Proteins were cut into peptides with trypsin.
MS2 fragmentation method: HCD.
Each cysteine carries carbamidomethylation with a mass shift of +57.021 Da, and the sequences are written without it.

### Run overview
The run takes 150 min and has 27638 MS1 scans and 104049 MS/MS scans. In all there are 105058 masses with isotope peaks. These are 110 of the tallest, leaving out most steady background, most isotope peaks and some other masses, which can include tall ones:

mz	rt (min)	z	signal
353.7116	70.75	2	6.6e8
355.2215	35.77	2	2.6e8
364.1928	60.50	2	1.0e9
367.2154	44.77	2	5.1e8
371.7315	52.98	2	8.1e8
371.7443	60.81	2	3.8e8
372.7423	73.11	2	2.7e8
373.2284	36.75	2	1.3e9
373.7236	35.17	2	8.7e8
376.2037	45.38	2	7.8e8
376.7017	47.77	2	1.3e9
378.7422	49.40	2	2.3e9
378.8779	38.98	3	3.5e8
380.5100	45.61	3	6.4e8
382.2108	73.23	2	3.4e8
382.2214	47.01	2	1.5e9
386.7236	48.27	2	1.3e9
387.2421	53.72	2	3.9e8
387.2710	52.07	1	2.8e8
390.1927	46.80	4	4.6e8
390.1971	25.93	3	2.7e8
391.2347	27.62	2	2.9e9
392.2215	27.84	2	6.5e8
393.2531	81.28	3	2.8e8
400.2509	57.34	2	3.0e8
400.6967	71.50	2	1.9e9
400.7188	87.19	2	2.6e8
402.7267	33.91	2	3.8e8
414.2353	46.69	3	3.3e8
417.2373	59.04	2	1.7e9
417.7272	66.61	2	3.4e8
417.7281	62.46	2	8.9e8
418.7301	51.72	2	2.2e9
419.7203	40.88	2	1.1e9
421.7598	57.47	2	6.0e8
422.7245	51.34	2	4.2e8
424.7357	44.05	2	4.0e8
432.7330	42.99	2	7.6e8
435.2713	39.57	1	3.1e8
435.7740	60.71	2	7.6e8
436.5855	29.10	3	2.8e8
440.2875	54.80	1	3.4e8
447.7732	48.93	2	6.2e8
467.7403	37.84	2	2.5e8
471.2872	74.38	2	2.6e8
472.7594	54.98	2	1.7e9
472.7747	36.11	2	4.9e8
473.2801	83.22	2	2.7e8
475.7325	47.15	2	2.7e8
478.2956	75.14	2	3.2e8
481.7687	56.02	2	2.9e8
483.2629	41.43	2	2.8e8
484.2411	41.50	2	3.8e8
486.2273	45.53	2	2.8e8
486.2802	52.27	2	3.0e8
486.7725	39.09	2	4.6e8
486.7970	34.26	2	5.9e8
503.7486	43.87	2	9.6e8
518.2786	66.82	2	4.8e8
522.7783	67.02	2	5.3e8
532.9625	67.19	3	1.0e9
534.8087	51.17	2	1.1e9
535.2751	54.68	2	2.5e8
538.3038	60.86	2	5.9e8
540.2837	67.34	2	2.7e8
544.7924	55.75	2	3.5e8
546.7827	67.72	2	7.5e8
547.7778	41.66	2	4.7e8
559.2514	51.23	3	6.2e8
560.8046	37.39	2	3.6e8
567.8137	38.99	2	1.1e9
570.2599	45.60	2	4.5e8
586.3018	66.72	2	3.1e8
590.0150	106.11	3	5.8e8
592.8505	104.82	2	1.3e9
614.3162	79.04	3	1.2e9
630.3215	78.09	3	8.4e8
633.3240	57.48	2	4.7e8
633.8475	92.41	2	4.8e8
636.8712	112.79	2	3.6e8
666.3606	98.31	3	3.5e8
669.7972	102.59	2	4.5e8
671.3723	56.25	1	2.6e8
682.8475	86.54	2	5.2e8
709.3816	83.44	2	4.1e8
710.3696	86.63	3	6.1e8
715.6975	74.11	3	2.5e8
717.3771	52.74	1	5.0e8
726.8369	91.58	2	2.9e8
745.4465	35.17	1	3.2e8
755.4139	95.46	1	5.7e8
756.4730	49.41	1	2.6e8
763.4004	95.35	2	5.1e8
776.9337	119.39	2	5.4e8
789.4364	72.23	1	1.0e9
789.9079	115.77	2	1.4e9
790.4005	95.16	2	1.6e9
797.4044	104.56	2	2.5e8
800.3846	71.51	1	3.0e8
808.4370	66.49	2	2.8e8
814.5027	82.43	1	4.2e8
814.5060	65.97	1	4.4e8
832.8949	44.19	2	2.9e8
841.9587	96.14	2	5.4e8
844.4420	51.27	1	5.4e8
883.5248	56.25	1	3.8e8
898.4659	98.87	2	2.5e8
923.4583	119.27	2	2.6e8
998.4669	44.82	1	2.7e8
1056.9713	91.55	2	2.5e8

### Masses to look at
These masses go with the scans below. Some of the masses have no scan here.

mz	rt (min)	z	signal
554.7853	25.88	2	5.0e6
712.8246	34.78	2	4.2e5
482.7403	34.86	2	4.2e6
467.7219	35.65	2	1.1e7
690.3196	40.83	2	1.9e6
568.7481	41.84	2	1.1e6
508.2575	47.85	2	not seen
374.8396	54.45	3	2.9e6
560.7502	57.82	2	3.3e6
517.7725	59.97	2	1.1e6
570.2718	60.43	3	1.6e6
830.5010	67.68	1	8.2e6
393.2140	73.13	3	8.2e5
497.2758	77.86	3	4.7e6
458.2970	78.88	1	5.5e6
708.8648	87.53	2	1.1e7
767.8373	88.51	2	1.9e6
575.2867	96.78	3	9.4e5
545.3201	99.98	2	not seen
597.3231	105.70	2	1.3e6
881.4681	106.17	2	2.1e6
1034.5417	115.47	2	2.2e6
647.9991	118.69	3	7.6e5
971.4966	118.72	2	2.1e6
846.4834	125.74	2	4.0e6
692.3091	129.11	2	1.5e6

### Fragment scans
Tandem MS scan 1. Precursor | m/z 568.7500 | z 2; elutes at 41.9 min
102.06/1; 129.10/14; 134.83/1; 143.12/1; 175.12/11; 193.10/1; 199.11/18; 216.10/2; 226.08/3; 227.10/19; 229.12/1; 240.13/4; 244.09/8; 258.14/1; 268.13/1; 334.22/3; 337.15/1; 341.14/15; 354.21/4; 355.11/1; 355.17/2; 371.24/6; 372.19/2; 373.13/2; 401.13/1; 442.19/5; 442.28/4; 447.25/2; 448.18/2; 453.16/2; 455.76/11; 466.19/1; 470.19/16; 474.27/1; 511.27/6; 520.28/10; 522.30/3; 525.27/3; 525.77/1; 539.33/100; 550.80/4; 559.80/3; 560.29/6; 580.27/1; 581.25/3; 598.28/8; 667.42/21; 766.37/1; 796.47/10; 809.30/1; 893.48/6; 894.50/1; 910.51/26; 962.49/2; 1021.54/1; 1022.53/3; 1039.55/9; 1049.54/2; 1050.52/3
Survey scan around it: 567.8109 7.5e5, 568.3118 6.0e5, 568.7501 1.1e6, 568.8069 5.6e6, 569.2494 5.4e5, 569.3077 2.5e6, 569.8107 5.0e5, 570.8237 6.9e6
Matches:
1. LDVDM(+15.99)DEQR, probability 90%
Fragment matches: y1 175.12; y6 809.30; b2 229.12; imm(E) 102.06

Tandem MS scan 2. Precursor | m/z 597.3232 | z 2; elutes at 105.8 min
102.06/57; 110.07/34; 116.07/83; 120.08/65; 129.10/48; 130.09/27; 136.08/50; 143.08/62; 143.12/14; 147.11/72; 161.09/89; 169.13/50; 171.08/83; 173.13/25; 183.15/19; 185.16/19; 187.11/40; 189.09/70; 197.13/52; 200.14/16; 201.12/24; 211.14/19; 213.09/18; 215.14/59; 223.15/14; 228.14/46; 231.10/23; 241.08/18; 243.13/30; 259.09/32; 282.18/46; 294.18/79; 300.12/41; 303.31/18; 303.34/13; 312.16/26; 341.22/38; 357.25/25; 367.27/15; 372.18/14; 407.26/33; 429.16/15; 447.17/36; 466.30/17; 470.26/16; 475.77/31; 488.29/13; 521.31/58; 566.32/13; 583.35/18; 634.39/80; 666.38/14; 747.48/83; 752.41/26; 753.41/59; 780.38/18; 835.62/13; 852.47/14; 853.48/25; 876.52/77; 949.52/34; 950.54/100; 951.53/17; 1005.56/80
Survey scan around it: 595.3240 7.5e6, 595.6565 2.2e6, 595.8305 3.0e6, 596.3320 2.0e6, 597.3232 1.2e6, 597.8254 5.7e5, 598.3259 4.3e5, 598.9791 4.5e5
Matches:
1. STEEILNIFK, probability 99%
Fragment matches: y1 147.11; y2 294.18; y3 407.26; y4 521.31; y5 634.39; y6 747.48; y7 876.52; y8 1005.56; b2 189.09; b4 447.17; y1-H2O 129.10; y1-NH3 130.09; b2-H2O 171.08; b3-H2O 300.12; b4-H2O 429.16; a2 161.09; LN-CO internal 200.14; TE-H2O internal 213.09; EI-CO internal 215.14; LN internal 228.14; TE internal 231.10; EE-H2O internal 241.08; EI internal 243.13; EE internal 259.09; ILN internal 341.22; EEI internal 372.18; EILN internal 470.26; LNIF internal 488.29; imm(E) 102.06; imm(F) 120.08

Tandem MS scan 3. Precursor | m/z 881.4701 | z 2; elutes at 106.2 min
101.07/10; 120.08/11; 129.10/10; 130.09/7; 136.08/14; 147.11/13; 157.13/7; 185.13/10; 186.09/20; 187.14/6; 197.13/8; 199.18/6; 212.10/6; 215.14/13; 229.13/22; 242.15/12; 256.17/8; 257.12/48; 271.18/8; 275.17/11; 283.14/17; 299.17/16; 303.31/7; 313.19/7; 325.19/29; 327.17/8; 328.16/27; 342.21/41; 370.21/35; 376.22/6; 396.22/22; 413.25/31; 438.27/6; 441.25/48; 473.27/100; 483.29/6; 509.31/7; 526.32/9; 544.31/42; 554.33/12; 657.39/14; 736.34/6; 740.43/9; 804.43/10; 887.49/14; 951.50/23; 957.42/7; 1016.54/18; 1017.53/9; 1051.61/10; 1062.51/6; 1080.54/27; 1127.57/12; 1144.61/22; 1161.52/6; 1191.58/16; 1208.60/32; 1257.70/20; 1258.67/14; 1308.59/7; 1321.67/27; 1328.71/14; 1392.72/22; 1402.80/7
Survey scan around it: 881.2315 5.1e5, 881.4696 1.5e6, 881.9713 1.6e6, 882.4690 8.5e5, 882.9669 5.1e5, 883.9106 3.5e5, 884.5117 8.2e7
Matches:
1. AGGALALQEFM(+15.99)IAPTGAK, probability 99%
Fragment matches: y1 147.11; y3 275.17; y4 376.22; y5 473.27; y6 544.31; y7 657.39; y8 804.43; y9 951.50; y10 1080.54; y11 1208.60; y12 1321.67; y13 1392.72; b3 186.09; b4 257.12; b5 370.21; b6 441.25; b7 554.33; y1-H2O 129.10; y1-NH3 130.09; y8-CH4SO 740.43; y9-CH4SO 887.49; y10-CH4SO 1016.54; y11-CH4SO 1144.61; y11-NH3 1191.58; a2 101.07; a4 229.13; a5 342.21; a6 413.25; AL-CO internal 157.13; AL internal 185.13; LQ internal 242.15; ALA internal 256.17; GGAL internal 299.17; ALQ internal 313.19; APTG internal 327.17; imm(F) 120.08

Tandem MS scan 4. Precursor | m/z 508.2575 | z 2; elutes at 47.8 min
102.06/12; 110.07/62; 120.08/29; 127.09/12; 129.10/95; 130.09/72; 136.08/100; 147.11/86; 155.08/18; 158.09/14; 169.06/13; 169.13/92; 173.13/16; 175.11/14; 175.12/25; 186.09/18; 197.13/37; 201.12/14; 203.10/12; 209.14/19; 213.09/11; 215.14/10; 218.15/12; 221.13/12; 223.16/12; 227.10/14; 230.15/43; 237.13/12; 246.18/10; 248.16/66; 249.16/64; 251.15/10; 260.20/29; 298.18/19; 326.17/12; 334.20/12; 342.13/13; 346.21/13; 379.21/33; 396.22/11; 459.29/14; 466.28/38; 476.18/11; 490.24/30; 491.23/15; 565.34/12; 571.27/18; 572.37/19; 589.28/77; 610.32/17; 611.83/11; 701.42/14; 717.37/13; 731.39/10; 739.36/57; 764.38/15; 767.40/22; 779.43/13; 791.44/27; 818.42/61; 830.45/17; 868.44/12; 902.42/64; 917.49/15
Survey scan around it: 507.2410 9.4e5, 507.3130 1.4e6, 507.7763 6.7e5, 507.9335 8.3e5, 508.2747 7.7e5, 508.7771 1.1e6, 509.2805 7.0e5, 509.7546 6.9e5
Matches:
1. IYENSYVK, probability 99%
Fragment matches: y1 147.11; y2 246.18; y5 610.32; y6 739.36; y7 902.42; y1-H2O 129.10; y1-NH3 130.09; a2 249.16; imm(E) 102.06; imm(Y) 136.08

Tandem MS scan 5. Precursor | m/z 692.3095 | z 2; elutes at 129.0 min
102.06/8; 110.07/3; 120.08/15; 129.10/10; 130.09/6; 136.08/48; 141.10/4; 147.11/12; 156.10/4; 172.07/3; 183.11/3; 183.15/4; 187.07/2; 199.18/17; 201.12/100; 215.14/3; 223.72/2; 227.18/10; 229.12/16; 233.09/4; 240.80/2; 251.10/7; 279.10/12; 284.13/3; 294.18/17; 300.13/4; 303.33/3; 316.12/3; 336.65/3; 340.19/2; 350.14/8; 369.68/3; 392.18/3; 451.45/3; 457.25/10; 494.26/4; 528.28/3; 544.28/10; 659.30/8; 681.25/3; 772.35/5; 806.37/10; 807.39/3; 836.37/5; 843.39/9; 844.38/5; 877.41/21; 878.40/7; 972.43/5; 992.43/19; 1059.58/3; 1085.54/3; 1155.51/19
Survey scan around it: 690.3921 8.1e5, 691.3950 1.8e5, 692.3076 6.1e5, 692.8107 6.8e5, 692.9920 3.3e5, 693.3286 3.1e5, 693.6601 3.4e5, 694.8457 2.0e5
Matches:
1. DIYDAFDSYFK, probability 99%
Fragment matches: y1 147.11; y2 294.18; y3 457.25; y4 544.28; y5 659.30; y6 806.37; y7 877.41; y8 992.43; y9 1155.51; b2 229.12; b3 392.18; y1-H2O 129.10; y1-NH3 130.09; a2 201.12; DA internal 187.07; SY-H2O internal 233.09; SY internal 251.10; YD internal 279.10; YDA internal 350.14; imm(F) 120.08; imm(Y) 136.08

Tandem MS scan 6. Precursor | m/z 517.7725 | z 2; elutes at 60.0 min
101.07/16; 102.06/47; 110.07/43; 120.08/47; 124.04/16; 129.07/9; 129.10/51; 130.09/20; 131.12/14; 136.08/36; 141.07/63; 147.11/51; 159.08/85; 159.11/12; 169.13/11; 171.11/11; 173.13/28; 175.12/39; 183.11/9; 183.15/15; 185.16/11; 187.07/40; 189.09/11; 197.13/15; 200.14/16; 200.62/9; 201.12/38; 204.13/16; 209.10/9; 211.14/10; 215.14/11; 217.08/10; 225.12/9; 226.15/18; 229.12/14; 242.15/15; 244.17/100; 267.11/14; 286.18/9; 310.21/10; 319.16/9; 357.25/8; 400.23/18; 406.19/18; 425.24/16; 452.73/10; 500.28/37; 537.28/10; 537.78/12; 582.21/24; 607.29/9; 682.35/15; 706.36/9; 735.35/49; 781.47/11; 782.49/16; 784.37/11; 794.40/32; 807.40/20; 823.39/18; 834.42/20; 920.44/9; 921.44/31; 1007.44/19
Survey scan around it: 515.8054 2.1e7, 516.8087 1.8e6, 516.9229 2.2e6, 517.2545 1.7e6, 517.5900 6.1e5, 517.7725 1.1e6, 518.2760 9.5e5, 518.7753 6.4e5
Matches:
1. LSVSEISDGK, probability 99%
Fragment matches: y1 147.11; y2 204.13; y3 319.16; y4 406.19; y7 735.35; y8 834.42; b2 201.12; y1-H2O 129.10; y1-NH3 130.09; b2-H2O 183.11; a2 173.13; imm(E) 102.06

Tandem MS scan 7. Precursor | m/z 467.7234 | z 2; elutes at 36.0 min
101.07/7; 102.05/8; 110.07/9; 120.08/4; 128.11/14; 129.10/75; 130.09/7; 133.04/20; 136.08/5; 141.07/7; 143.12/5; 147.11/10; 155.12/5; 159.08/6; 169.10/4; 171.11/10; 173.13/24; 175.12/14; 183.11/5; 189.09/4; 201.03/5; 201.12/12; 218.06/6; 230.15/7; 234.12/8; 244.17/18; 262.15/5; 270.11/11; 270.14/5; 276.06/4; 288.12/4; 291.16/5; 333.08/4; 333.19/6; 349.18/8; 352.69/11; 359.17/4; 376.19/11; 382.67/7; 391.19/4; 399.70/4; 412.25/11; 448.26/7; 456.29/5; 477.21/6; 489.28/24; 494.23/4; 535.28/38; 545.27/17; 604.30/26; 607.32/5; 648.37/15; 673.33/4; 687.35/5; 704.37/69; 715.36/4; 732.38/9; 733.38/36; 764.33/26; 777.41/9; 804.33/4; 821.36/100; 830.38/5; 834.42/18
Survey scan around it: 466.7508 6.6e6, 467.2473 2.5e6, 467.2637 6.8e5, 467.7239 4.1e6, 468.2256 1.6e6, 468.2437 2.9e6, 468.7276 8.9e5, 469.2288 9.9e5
Matches:
1. IGCDINSR, probability 99%
Fragment matches: y1 175.12; y2 262.15; y3 376.19; y4 489.28; y5 604.30; y6 764.33; y6^2+ 382.67; y7 821.36; b2 171.11; y3-NH3 359.17; y7-NH3 804.33; a2 143.12; GCD internal 333.08; imm(C(cam)) 133.04

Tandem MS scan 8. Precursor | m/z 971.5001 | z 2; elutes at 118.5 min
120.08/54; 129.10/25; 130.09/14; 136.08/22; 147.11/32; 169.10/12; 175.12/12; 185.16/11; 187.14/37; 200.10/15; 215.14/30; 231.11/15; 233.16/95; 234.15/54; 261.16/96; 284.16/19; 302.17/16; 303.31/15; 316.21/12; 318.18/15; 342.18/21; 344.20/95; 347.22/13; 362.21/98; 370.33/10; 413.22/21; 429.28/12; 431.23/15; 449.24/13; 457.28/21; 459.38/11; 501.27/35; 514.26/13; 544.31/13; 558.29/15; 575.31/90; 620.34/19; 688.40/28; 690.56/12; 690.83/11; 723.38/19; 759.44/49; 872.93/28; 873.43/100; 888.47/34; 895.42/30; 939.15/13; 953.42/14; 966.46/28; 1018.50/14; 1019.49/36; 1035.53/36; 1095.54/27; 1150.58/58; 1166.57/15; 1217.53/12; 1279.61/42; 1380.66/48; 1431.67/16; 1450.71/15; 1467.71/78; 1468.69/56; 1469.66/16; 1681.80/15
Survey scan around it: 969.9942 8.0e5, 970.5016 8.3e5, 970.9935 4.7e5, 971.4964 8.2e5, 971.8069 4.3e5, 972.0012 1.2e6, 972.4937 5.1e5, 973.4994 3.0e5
Matches:
1. IFTLSTEDFEAINNISK, probability 99%
Fragment matches: y1 147.11; y2 234.15; y3 347.22; y5 575.31; y6 688.40; y7 759.44; y8 888.47; y9 1035.53; y10 1150.58; y11 1279.61; y12 1380.66; y12^2+ 690.83; y13 1467.71; y15 1681.80; b2 261.16; b3 362.21; y1-H2O 129.10; y1-NH3 130.09; y5-NH3 558.29; y9-NH3 1018.50; b3-H2O 344.20; b4-H2O 457.28; b5-H2O 544.31; a2 233.16; TL-CO internal 187.14; TL internal 215.14; TLS-H2O internal 284.16; TLS internal 302.17; INN internal 342.18; FTLS internal 449.24; imm(F) 120.08

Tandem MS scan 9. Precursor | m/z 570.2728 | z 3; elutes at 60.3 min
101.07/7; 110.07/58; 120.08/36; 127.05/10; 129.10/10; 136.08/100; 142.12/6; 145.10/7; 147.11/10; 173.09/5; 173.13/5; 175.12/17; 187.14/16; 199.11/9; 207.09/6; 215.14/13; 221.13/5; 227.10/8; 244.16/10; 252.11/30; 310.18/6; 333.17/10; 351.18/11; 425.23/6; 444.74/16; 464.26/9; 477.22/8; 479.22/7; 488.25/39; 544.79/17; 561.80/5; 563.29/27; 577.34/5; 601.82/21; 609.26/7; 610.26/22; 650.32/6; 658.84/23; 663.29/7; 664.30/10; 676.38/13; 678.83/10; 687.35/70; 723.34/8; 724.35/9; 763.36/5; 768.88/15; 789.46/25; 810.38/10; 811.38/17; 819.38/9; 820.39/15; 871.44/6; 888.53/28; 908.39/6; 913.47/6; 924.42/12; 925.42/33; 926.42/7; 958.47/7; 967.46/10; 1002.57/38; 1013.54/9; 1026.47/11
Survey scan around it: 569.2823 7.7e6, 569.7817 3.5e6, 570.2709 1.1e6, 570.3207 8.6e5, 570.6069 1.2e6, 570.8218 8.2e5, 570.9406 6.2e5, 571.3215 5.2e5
Matches:
1. GDYGNNISPERPSFR, probability 99%
Fragment matches: y1 175.12; y7^2+ 444.74; y8^2+ 488.25; y9^2+ 544.79; y10^2+ 601.82; y11^2+ 658.84; y12^2+ 687.35; y13^2+ 768.88; y7-NH3 871.44; y8-NH3 958.47; y11-NH3^2+ 650.32; y12-NH3^2+ 678.83; imm(F) 120.08; imm(Y) 136.08

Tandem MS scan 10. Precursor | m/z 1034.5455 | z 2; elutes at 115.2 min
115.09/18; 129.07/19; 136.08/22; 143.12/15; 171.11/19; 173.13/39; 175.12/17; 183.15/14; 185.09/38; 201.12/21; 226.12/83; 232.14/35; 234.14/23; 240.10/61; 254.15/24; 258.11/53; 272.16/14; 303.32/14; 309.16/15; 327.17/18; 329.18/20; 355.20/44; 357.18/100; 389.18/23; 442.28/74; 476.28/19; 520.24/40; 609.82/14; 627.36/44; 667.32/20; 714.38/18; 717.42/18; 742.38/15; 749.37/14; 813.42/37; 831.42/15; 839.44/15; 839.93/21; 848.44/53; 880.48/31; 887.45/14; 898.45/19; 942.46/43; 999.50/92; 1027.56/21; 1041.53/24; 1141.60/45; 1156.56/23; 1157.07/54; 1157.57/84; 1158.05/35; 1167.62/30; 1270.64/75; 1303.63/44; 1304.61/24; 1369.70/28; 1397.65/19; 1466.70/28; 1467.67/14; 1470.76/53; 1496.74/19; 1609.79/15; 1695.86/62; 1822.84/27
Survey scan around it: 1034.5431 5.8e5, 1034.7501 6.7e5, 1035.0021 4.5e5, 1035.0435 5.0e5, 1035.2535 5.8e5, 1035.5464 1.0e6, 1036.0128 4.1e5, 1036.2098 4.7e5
Matches:
1. GLTTPQTVENFYQLTISR, probability 99%
Fragment matches: y1 175.12; y4 476.28; y6 717.42; y7 880.48; y8 1027.56; y9 1141.60; y10 1270.64; y11 1369.70; y12 1470.76; y14 1695.86; y14^2+ 848.44; b2 171.11; b3 272.16; b10 1041.53; y14-H2O^2+ 839.44; y14-NH3^2+ 839.93; b3-H2O 254.15; b4-H2O 355.20; a2 143.12; TPQ-H2O internal 309.16; TPQ internal 327.17; QTV internal 329.18; imm(Y) 136.08

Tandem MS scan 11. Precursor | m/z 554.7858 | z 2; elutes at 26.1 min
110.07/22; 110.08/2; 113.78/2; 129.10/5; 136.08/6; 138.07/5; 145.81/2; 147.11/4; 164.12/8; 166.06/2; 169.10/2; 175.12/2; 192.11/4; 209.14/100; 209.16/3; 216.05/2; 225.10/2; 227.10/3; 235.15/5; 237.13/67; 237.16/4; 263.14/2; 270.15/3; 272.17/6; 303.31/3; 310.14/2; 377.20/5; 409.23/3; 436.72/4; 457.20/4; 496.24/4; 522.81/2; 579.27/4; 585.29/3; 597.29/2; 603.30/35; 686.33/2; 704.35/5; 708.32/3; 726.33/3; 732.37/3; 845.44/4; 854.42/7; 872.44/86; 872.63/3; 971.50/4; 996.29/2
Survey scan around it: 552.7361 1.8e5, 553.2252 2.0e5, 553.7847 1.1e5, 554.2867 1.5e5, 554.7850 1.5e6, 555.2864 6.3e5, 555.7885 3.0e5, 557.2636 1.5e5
Matches:
1. HVPATPETEK, probability 99%
Fragment matches: y1 147.11; y3 377.20; y5 603.30; y6 704.35; y8 872.44; y8^2+ 436.72; y9 971.50; b2 237.13; b7 732.37; y1-H2O 129.10; y5-H2O 585.29; y6-H2O 686.33; y8-H2O 854.42; a2 209.14; PA internal 169.10; PE internal 227.10; PAT internal 270.15; PETE internal 457.20; PATPE internal 496.24; PATPET internal 597.29; imm(H) 110.07

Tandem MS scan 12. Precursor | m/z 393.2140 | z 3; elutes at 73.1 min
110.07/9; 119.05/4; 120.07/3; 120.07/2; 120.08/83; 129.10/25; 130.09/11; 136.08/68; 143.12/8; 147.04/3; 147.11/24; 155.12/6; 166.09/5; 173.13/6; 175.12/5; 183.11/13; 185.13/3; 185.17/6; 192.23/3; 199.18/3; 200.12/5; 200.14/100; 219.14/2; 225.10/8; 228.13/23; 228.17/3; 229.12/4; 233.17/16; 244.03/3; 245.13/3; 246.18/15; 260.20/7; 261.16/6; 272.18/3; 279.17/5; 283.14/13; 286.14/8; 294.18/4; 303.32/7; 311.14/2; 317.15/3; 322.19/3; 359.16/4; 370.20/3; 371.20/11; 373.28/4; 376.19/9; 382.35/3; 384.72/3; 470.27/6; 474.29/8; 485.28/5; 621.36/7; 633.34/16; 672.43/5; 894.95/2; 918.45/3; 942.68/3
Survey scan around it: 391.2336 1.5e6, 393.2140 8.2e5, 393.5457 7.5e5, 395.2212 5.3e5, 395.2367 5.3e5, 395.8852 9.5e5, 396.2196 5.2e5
Matches: unassigned

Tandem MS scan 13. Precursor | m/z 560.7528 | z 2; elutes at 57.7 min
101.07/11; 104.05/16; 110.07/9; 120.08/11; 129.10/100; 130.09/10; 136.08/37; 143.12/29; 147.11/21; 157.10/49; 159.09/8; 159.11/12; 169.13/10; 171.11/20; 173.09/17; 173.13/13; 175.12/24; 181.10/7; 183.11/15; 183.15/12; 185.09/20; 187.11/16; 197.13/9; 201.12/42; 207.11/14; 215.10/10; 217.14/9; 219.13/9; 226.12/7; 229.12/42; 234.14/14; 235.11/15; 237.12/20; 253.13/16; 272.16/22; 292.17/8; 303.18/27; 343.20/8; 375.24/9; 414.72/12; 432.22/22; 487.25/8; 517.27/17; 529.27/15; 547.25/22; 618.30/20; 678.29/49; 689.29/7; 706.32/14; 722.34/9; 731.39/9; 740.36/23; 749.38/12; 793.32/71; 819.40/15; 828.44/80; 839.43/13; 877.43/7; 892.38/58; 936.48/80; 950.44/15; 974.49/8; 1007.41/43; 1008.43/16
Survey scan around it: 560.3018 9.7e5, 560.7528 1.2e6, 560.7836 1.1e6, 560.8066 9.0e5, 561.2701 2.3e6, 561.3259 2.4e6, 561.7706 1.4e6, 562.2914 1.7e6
Against scan 1, the neutral mass is about 15.99 Da lighter. Recurring here: scan 1's b2 and y1. Shifted by that mass: that scan's y6 to 793.32.
Matches:
1. LDVDMDEQR, probability 99%
Fragment matches: y1 175.12; y2 303.18; y3 432.22; y4 547.25; y5 678.29; y6 793.32; y7 892.38; y8 1007.41; b2 229.12; a2 201.12; imm(Q) 101.07; imm(M) 104.05

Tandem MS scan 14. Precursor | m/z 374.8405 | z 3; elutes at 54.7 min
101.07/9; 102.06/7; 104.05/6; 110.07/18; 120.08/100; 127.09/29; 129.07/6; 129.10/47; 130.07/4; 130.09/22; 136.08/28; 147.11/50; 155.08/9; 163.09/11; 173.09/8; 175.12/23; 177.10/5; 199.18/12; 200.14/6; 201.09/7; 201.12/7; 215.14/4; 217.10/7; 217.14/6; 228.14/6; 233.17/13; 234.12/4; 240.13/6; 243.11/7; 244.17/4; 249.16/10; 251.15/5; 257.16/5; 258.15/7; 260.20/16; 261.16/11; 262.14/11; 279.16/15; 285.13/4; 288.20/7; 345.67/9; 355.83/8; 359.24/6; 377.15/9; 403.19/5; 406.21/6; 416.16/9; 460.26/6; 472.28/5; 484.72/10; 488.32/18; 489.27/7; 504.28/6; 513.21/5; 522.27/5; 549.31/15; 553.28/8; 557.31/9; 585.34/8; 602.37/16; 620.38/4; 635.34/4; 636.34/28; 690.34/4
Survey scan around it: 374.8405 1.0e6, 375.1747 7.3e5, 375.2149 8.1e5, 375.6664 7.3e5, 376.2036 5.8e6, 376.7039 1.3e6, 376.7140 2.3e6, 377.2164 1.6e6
Matches:
1. GPYDHFMQK, probability 99%
Fragment matches: y1 147.11; y3 406.21; y4 553.28; y5 690.34; y5^2+ 345.67; y6^2+ 403.19; y7^2+ 484.72; y8^3+ 355.83; b2 155.08; y1-H2O 129.10; y1-NH3 130.09; y2-H2O 257.16; y2-NH3 258.15; a2 127.09; HF internal 285.13; YDH internal 416.16; PYDH internal 513.21; imm(Q) 101.07; imm(M) 104.05; imm(H) 110.07; imm(F) 120.08; imm(Y) 136.08

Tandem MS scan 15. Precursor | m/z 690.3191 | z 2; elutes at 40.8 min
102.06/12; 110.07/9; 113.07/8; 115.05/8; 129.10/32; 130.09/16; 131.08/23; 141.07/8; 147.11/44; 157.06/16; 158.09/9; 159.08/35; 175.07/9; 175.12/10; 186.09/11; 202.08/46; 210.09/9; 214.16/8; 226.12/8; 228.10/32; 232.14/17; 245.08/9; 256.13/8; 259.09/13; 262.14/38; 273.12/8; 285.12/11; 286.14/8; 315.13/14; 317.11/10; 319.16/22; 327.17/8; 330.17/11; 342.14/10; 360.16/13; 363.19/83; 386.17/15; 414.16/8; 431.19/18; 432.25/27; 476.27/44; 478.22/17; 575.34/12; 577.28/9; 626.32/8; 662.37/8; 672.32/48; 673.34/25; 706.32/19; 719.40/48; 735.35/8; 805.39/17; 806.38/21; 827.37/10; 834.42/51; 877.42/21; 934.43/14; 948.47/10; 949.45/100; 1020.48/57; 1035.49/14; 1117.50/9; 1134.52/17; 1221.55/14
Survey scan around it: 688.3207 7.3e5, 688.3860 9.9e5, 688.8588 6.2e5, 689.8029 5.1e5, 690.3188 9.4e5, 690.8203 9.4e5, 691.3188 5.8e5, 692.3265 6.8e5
Matches:
1. ASSNADDGSVITDK, probability 99%
Fragment matches: y1 147.11; y2 262.14; y3 363.19; y4 476.27; y5 575.34; y6 662.37; y7 719.40; y8 834.42; y9 949.45; y10 1020.48; y11 1134.52; y12 1221.55; b2 159.08; b4 360.16; b5 431.19; y1-H2O 129.10; y1-NH3 130.09; y11-NH3 1117.50; b2-H2O 141.07; b3-H2O 228.10; b4-H2O 342.14; b5-NH3 414.16; a2 131.08; SS-H2O internal 157.06; NA-CO internal 158.09; SS internal 175.07; NA internal 186.09; SN internal 202.08; SNA internal 273.12; ITD internal 330.17

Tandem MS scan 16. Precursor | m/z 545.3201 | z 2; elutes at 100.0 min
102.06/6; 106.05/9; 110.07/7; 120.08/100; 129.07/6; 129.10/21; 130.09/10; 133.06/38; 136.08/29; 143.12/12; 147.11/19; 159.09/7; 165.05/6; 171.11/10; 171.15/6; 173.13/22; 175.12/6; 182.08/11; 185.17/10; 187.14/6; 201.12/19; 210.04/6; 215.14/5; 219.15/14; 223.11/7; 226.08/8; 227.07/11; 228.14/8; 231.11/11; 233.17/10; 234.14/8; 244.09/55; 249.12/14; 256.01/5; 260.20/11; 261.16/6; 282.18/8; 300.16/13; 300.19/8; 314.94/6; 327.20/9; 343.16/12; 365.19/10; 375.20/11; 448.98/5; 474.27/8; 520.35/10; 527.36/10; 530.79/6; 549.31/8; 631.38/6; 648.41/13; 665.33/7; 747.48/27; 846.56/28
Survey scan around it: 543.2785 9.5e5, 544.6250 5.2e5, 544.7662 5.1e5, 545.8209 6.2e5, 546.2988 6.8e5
Matches:
1. DQVVQFILK, probability 99%
Fragment matches: y1 147.11; y2 260.20; y4 520.35; y5 648.41; y6 747.48; y7 846.56; b2 244.09; b3 343.16; y1-H2O 129.10; y1-NH3 130.09; y5-NH3 631.38; b2-H2O 226.08; b2-NH3 227.07; QV internal 228.14; FI-CO internal 233.17; FI internal 261.16; QVV internal 327.20; VQF internal 375.20; VVQF internal 474.27; imm(F) 120.08

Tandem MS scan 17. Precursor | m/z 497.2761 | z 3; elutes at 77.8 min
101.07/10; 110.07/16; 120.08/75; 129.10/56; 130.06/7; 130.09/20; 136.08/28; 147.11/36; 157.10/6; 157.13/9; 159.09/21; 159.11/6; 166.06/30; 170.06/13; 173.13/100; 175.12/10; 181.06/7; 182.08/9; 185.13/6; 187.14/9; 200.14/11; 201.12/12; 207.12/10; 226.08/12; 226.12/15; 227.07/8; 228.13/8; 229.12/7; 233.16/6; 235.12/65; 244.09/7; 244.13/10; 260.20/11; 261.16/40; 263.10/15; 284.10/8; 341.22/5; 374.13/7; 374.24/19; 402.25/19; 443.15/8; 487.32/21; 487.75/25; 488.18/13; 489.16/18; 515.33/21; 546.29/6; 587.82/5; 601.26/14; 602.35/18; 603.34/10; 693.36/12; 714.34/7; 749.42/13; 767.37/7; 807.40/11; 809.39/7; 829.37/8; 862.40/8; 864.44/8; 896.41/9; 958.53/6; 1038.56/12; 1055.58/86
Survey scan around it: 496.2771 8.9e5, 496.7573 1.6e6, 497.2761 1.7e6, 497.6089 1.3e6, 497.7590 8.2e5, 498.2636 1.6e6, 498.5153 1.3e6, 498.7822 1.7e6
Matches:
1. SIPHPSENLLNIR, probability 99%
Fragment matches: y1 175.12; y3 402.25; y4 515.33; y8 958.53; y9 1055.58; b2 201.12; b8 862.40; y9-NH3 1038.56; y10-H2O^2+ 587.82; a2 173.13; NLL internal 341.22; imm(H) 110.07

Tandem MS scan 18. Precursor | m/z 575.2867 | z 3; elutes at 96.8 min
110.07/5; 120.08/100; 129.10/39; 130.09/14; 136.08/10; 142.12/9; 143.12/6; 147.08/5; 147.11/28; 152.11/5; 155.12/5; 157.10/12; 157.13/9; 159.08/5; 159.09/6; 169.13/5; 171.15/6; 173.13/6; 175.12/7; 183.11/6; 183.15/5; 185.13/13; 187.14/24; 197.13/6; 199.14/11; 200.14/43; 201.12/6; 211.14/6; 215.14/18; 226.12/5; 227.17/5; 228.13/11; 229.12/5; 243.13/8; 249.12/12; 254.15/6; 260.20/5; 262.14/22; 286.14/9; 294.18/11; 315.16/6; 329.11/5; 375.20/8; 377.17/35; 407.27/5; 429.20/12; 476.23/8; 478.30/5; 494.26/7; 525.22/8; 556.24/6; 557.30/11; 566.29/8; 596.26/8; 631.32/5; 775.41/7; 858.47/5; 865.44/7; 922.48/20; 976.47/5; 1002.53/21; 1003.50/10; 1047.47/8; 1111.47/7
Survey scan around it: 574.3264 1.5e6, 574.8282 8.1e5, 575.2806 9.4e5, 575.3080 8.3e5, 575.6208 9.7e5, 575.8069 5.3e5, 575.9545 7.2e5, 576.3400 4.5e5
Matches:
1. LTGVELADMYHSLM(+15.99)K, probability 80%
2. another sequence or form, probability 20%
Fragment matches: y1 147.11; y4 494.26; y5 631.32; y9 1111.47; y9^2+ 556.24; b2 215.14; y1-H2O 129.10; y1-NH3 130.09; b2-H2O 197.13; b3-H2O 254.15; a2 187.14; imm(H) 110.07; imm(Y) 136.08

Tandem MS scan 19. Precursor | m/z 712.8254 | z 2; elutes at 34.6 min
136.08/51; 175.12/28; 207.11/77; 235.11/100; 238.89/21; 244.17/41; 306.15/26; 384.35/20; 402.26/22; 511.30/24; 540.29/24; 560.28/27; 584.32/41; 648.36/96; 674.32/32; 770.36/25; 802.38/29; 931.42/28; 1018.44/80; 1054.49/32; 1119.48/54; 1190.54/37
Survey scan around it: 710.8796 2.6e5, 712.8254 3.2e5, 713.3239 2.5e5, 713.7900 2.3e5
Matches:
1. AYATSEQNGVNDR, probability 99%
Fragment matches: y1 175.12; y5 560.28; y6 674.32; y7 802.38; y8 931.42; y9 1018.44; y10 1119.48; y11 1190.54; b2 235.11; b3 306.15; a2 207.11; imm(Y) 136.08

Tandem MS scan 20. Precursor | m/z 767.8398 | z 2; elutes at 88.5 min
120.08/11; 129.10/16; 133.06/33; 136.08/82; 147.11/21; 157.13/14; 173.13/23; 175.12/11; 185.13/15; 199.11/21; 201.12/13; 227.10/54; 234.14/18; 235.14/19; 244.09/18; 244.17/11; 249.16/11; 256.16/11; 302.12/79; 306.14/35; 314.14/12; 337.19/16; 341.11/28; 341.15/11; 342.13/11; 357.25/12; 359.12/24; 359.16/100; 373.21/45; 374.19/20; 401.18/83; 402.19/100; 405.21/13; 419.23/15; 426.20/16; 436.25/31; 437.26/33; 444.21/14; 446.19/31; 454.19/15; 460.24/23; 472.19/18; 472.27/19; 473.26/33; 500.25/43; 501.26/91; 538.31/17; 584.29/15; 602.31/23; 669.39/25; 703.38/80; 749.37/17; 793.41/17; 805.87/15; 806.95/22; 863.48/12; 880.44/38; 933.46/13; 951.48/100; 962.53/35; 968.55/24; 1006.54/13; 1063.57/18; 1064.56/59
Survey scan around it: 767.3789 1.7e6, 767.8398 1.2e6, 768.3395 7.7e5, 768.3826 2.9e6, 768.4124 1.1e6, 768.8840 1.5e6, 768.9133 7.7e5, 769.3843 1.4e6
Matches:
1. AAYLQYYSESPEN, probability 85%
2. another sequence or form, probability 15%
Fragment matches: y1 133.06; y3 359.16; y4 446.19; b3 306.14; b4 419.23; y2-H2O 244.09; y3-H2O 341.15; y3-NH3 342.13; imm(Y) 136.08

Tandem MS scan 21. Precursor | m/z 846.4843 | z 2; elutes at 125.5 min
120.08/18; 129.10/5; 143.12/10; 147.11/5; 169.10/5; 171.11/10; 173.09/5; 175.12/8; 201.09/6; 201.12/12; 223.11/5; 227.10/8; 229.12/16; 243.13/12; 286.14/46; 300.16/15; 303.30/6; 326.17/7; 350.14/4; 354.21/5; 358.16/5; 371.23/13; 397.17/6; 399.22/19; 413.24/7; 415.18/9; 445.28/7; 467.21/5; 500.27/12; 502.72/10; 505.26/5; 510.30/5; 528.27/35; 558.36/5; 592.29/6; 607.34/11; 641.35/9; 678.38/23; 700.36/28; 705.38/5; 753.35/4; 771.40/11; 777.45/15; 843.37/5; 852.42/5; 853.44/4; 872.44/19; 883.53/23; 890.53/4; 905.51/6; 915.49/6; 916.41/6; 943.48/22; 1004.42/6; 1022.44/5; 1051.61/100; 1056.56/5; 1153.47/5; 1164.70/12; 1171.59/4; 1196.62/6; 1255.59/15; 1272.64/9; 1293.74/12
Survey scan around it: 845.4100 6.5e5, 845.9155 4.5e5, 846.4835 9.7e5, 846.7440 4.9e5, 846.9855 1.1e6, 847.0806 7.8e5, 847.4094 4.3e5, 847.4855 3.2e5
Matches:
1. DLGIEIPAPEVLAVQK, probability 99%
Fragment matches: y1 147.11; y4 445.28; y5 558.36; y8 883.53; y10 1051.61; y11 1164.70; y12 1293.74; b2 229.12; b3 286.14; b4 399.22; b5 528.27; b6 641.35; y1-H2O 129.10; a2 201.12; a4 371.23; a5 500.27; LG-CO internal 143.12; PA internal 169.10; LG internal 171.11; PE internal 227.10; IE internal 243.13; GIE internal 300.16; PEV internal 326.17; LGIE internal 413.24; PAPEVL internal 607.34

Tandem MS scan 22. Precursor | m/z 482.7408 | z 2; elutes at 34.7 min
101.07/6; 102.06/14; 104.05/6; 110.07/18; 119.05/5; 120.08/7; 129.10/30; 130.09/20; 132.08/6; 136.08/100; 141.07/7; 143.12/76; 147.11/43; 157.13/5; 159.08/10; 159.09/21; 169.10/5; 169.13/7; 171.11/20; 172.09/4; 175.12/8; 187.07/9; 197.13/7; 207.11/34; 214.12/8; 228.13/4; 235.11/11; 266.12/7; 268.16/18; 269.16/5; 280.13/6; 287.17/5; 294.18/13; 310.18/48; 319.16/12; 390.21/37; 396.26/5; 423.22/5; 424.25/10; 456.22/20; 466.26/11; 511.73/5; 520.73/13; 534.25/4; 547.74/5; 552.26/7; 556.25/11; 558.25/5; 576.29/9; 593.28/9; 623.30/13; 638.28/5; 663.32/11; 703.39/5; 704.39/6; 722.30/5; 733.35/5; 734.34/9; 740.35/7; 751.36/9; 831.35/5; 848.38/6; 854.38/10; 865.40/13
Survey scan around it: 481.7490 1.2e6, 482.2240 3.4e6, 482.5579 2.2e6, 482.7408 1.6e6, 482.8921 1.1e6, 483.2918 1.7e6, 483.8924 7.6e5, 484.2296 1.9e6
Matches:
1. VNQAEEFK, probability 99%
Fragment matches: y1 147.11; y2 294.18; y3 423.22; y4 552.26; y5 623.30; y6 751.36; y7 865.40; b2 214.12; y1-H2O 129.10; y1-NH3 130.09; y4-H2O 534.25; y6-H2O 733.35; y6-NH3 734.34; y7-NH3 848.38; imm(Q) 101.07; imm(E) 102.06; imm(F) 120.08

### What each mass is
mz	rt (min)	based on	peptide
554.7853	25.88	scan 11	HVPATPETEK
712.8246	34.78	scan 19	AYATSEQNGVNDR
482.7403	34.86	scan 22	VNQAEEFK
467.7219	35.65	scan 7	IGCDINSR
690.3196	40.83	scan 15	ASSNADDGSVITDK
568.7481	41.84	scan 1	LDVDM(+15.99)DEQR
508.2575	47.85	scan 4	IYENSYVK
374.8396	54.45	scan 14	GPYDHFMQK
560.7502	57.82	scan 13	LDVDMDEQR
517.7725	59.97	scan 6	LSVSEISDGK
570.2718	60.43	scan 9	GDYGNNISPERPSFR
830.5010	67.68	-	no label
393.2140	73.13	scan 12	no label
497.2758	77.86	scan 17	SIPHPSENLLNIR
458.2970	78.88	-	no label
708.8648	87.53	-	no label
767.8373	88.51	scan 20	AAYLQYYSESPEN
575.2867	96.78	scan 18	LTGVELADMYHSLM(+15.99)K (uncertain)
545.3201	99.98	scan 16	DQVVQFILK
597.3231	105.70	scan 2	STEEILNIFK
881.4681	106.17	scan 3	AGGALALQEFM(+15.99)IAPTGAK
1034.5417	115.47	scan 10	GLTTPQTVENFYQLTISR
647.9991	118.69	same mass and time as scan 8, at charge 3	IFTLSTEDFEAINNISK
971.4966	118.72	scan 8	IFTLSTEDFEAINNISK
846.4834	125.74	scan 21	DLGIEIPAPEVLAVQK
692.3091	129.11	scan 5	DIYDAFDSYFK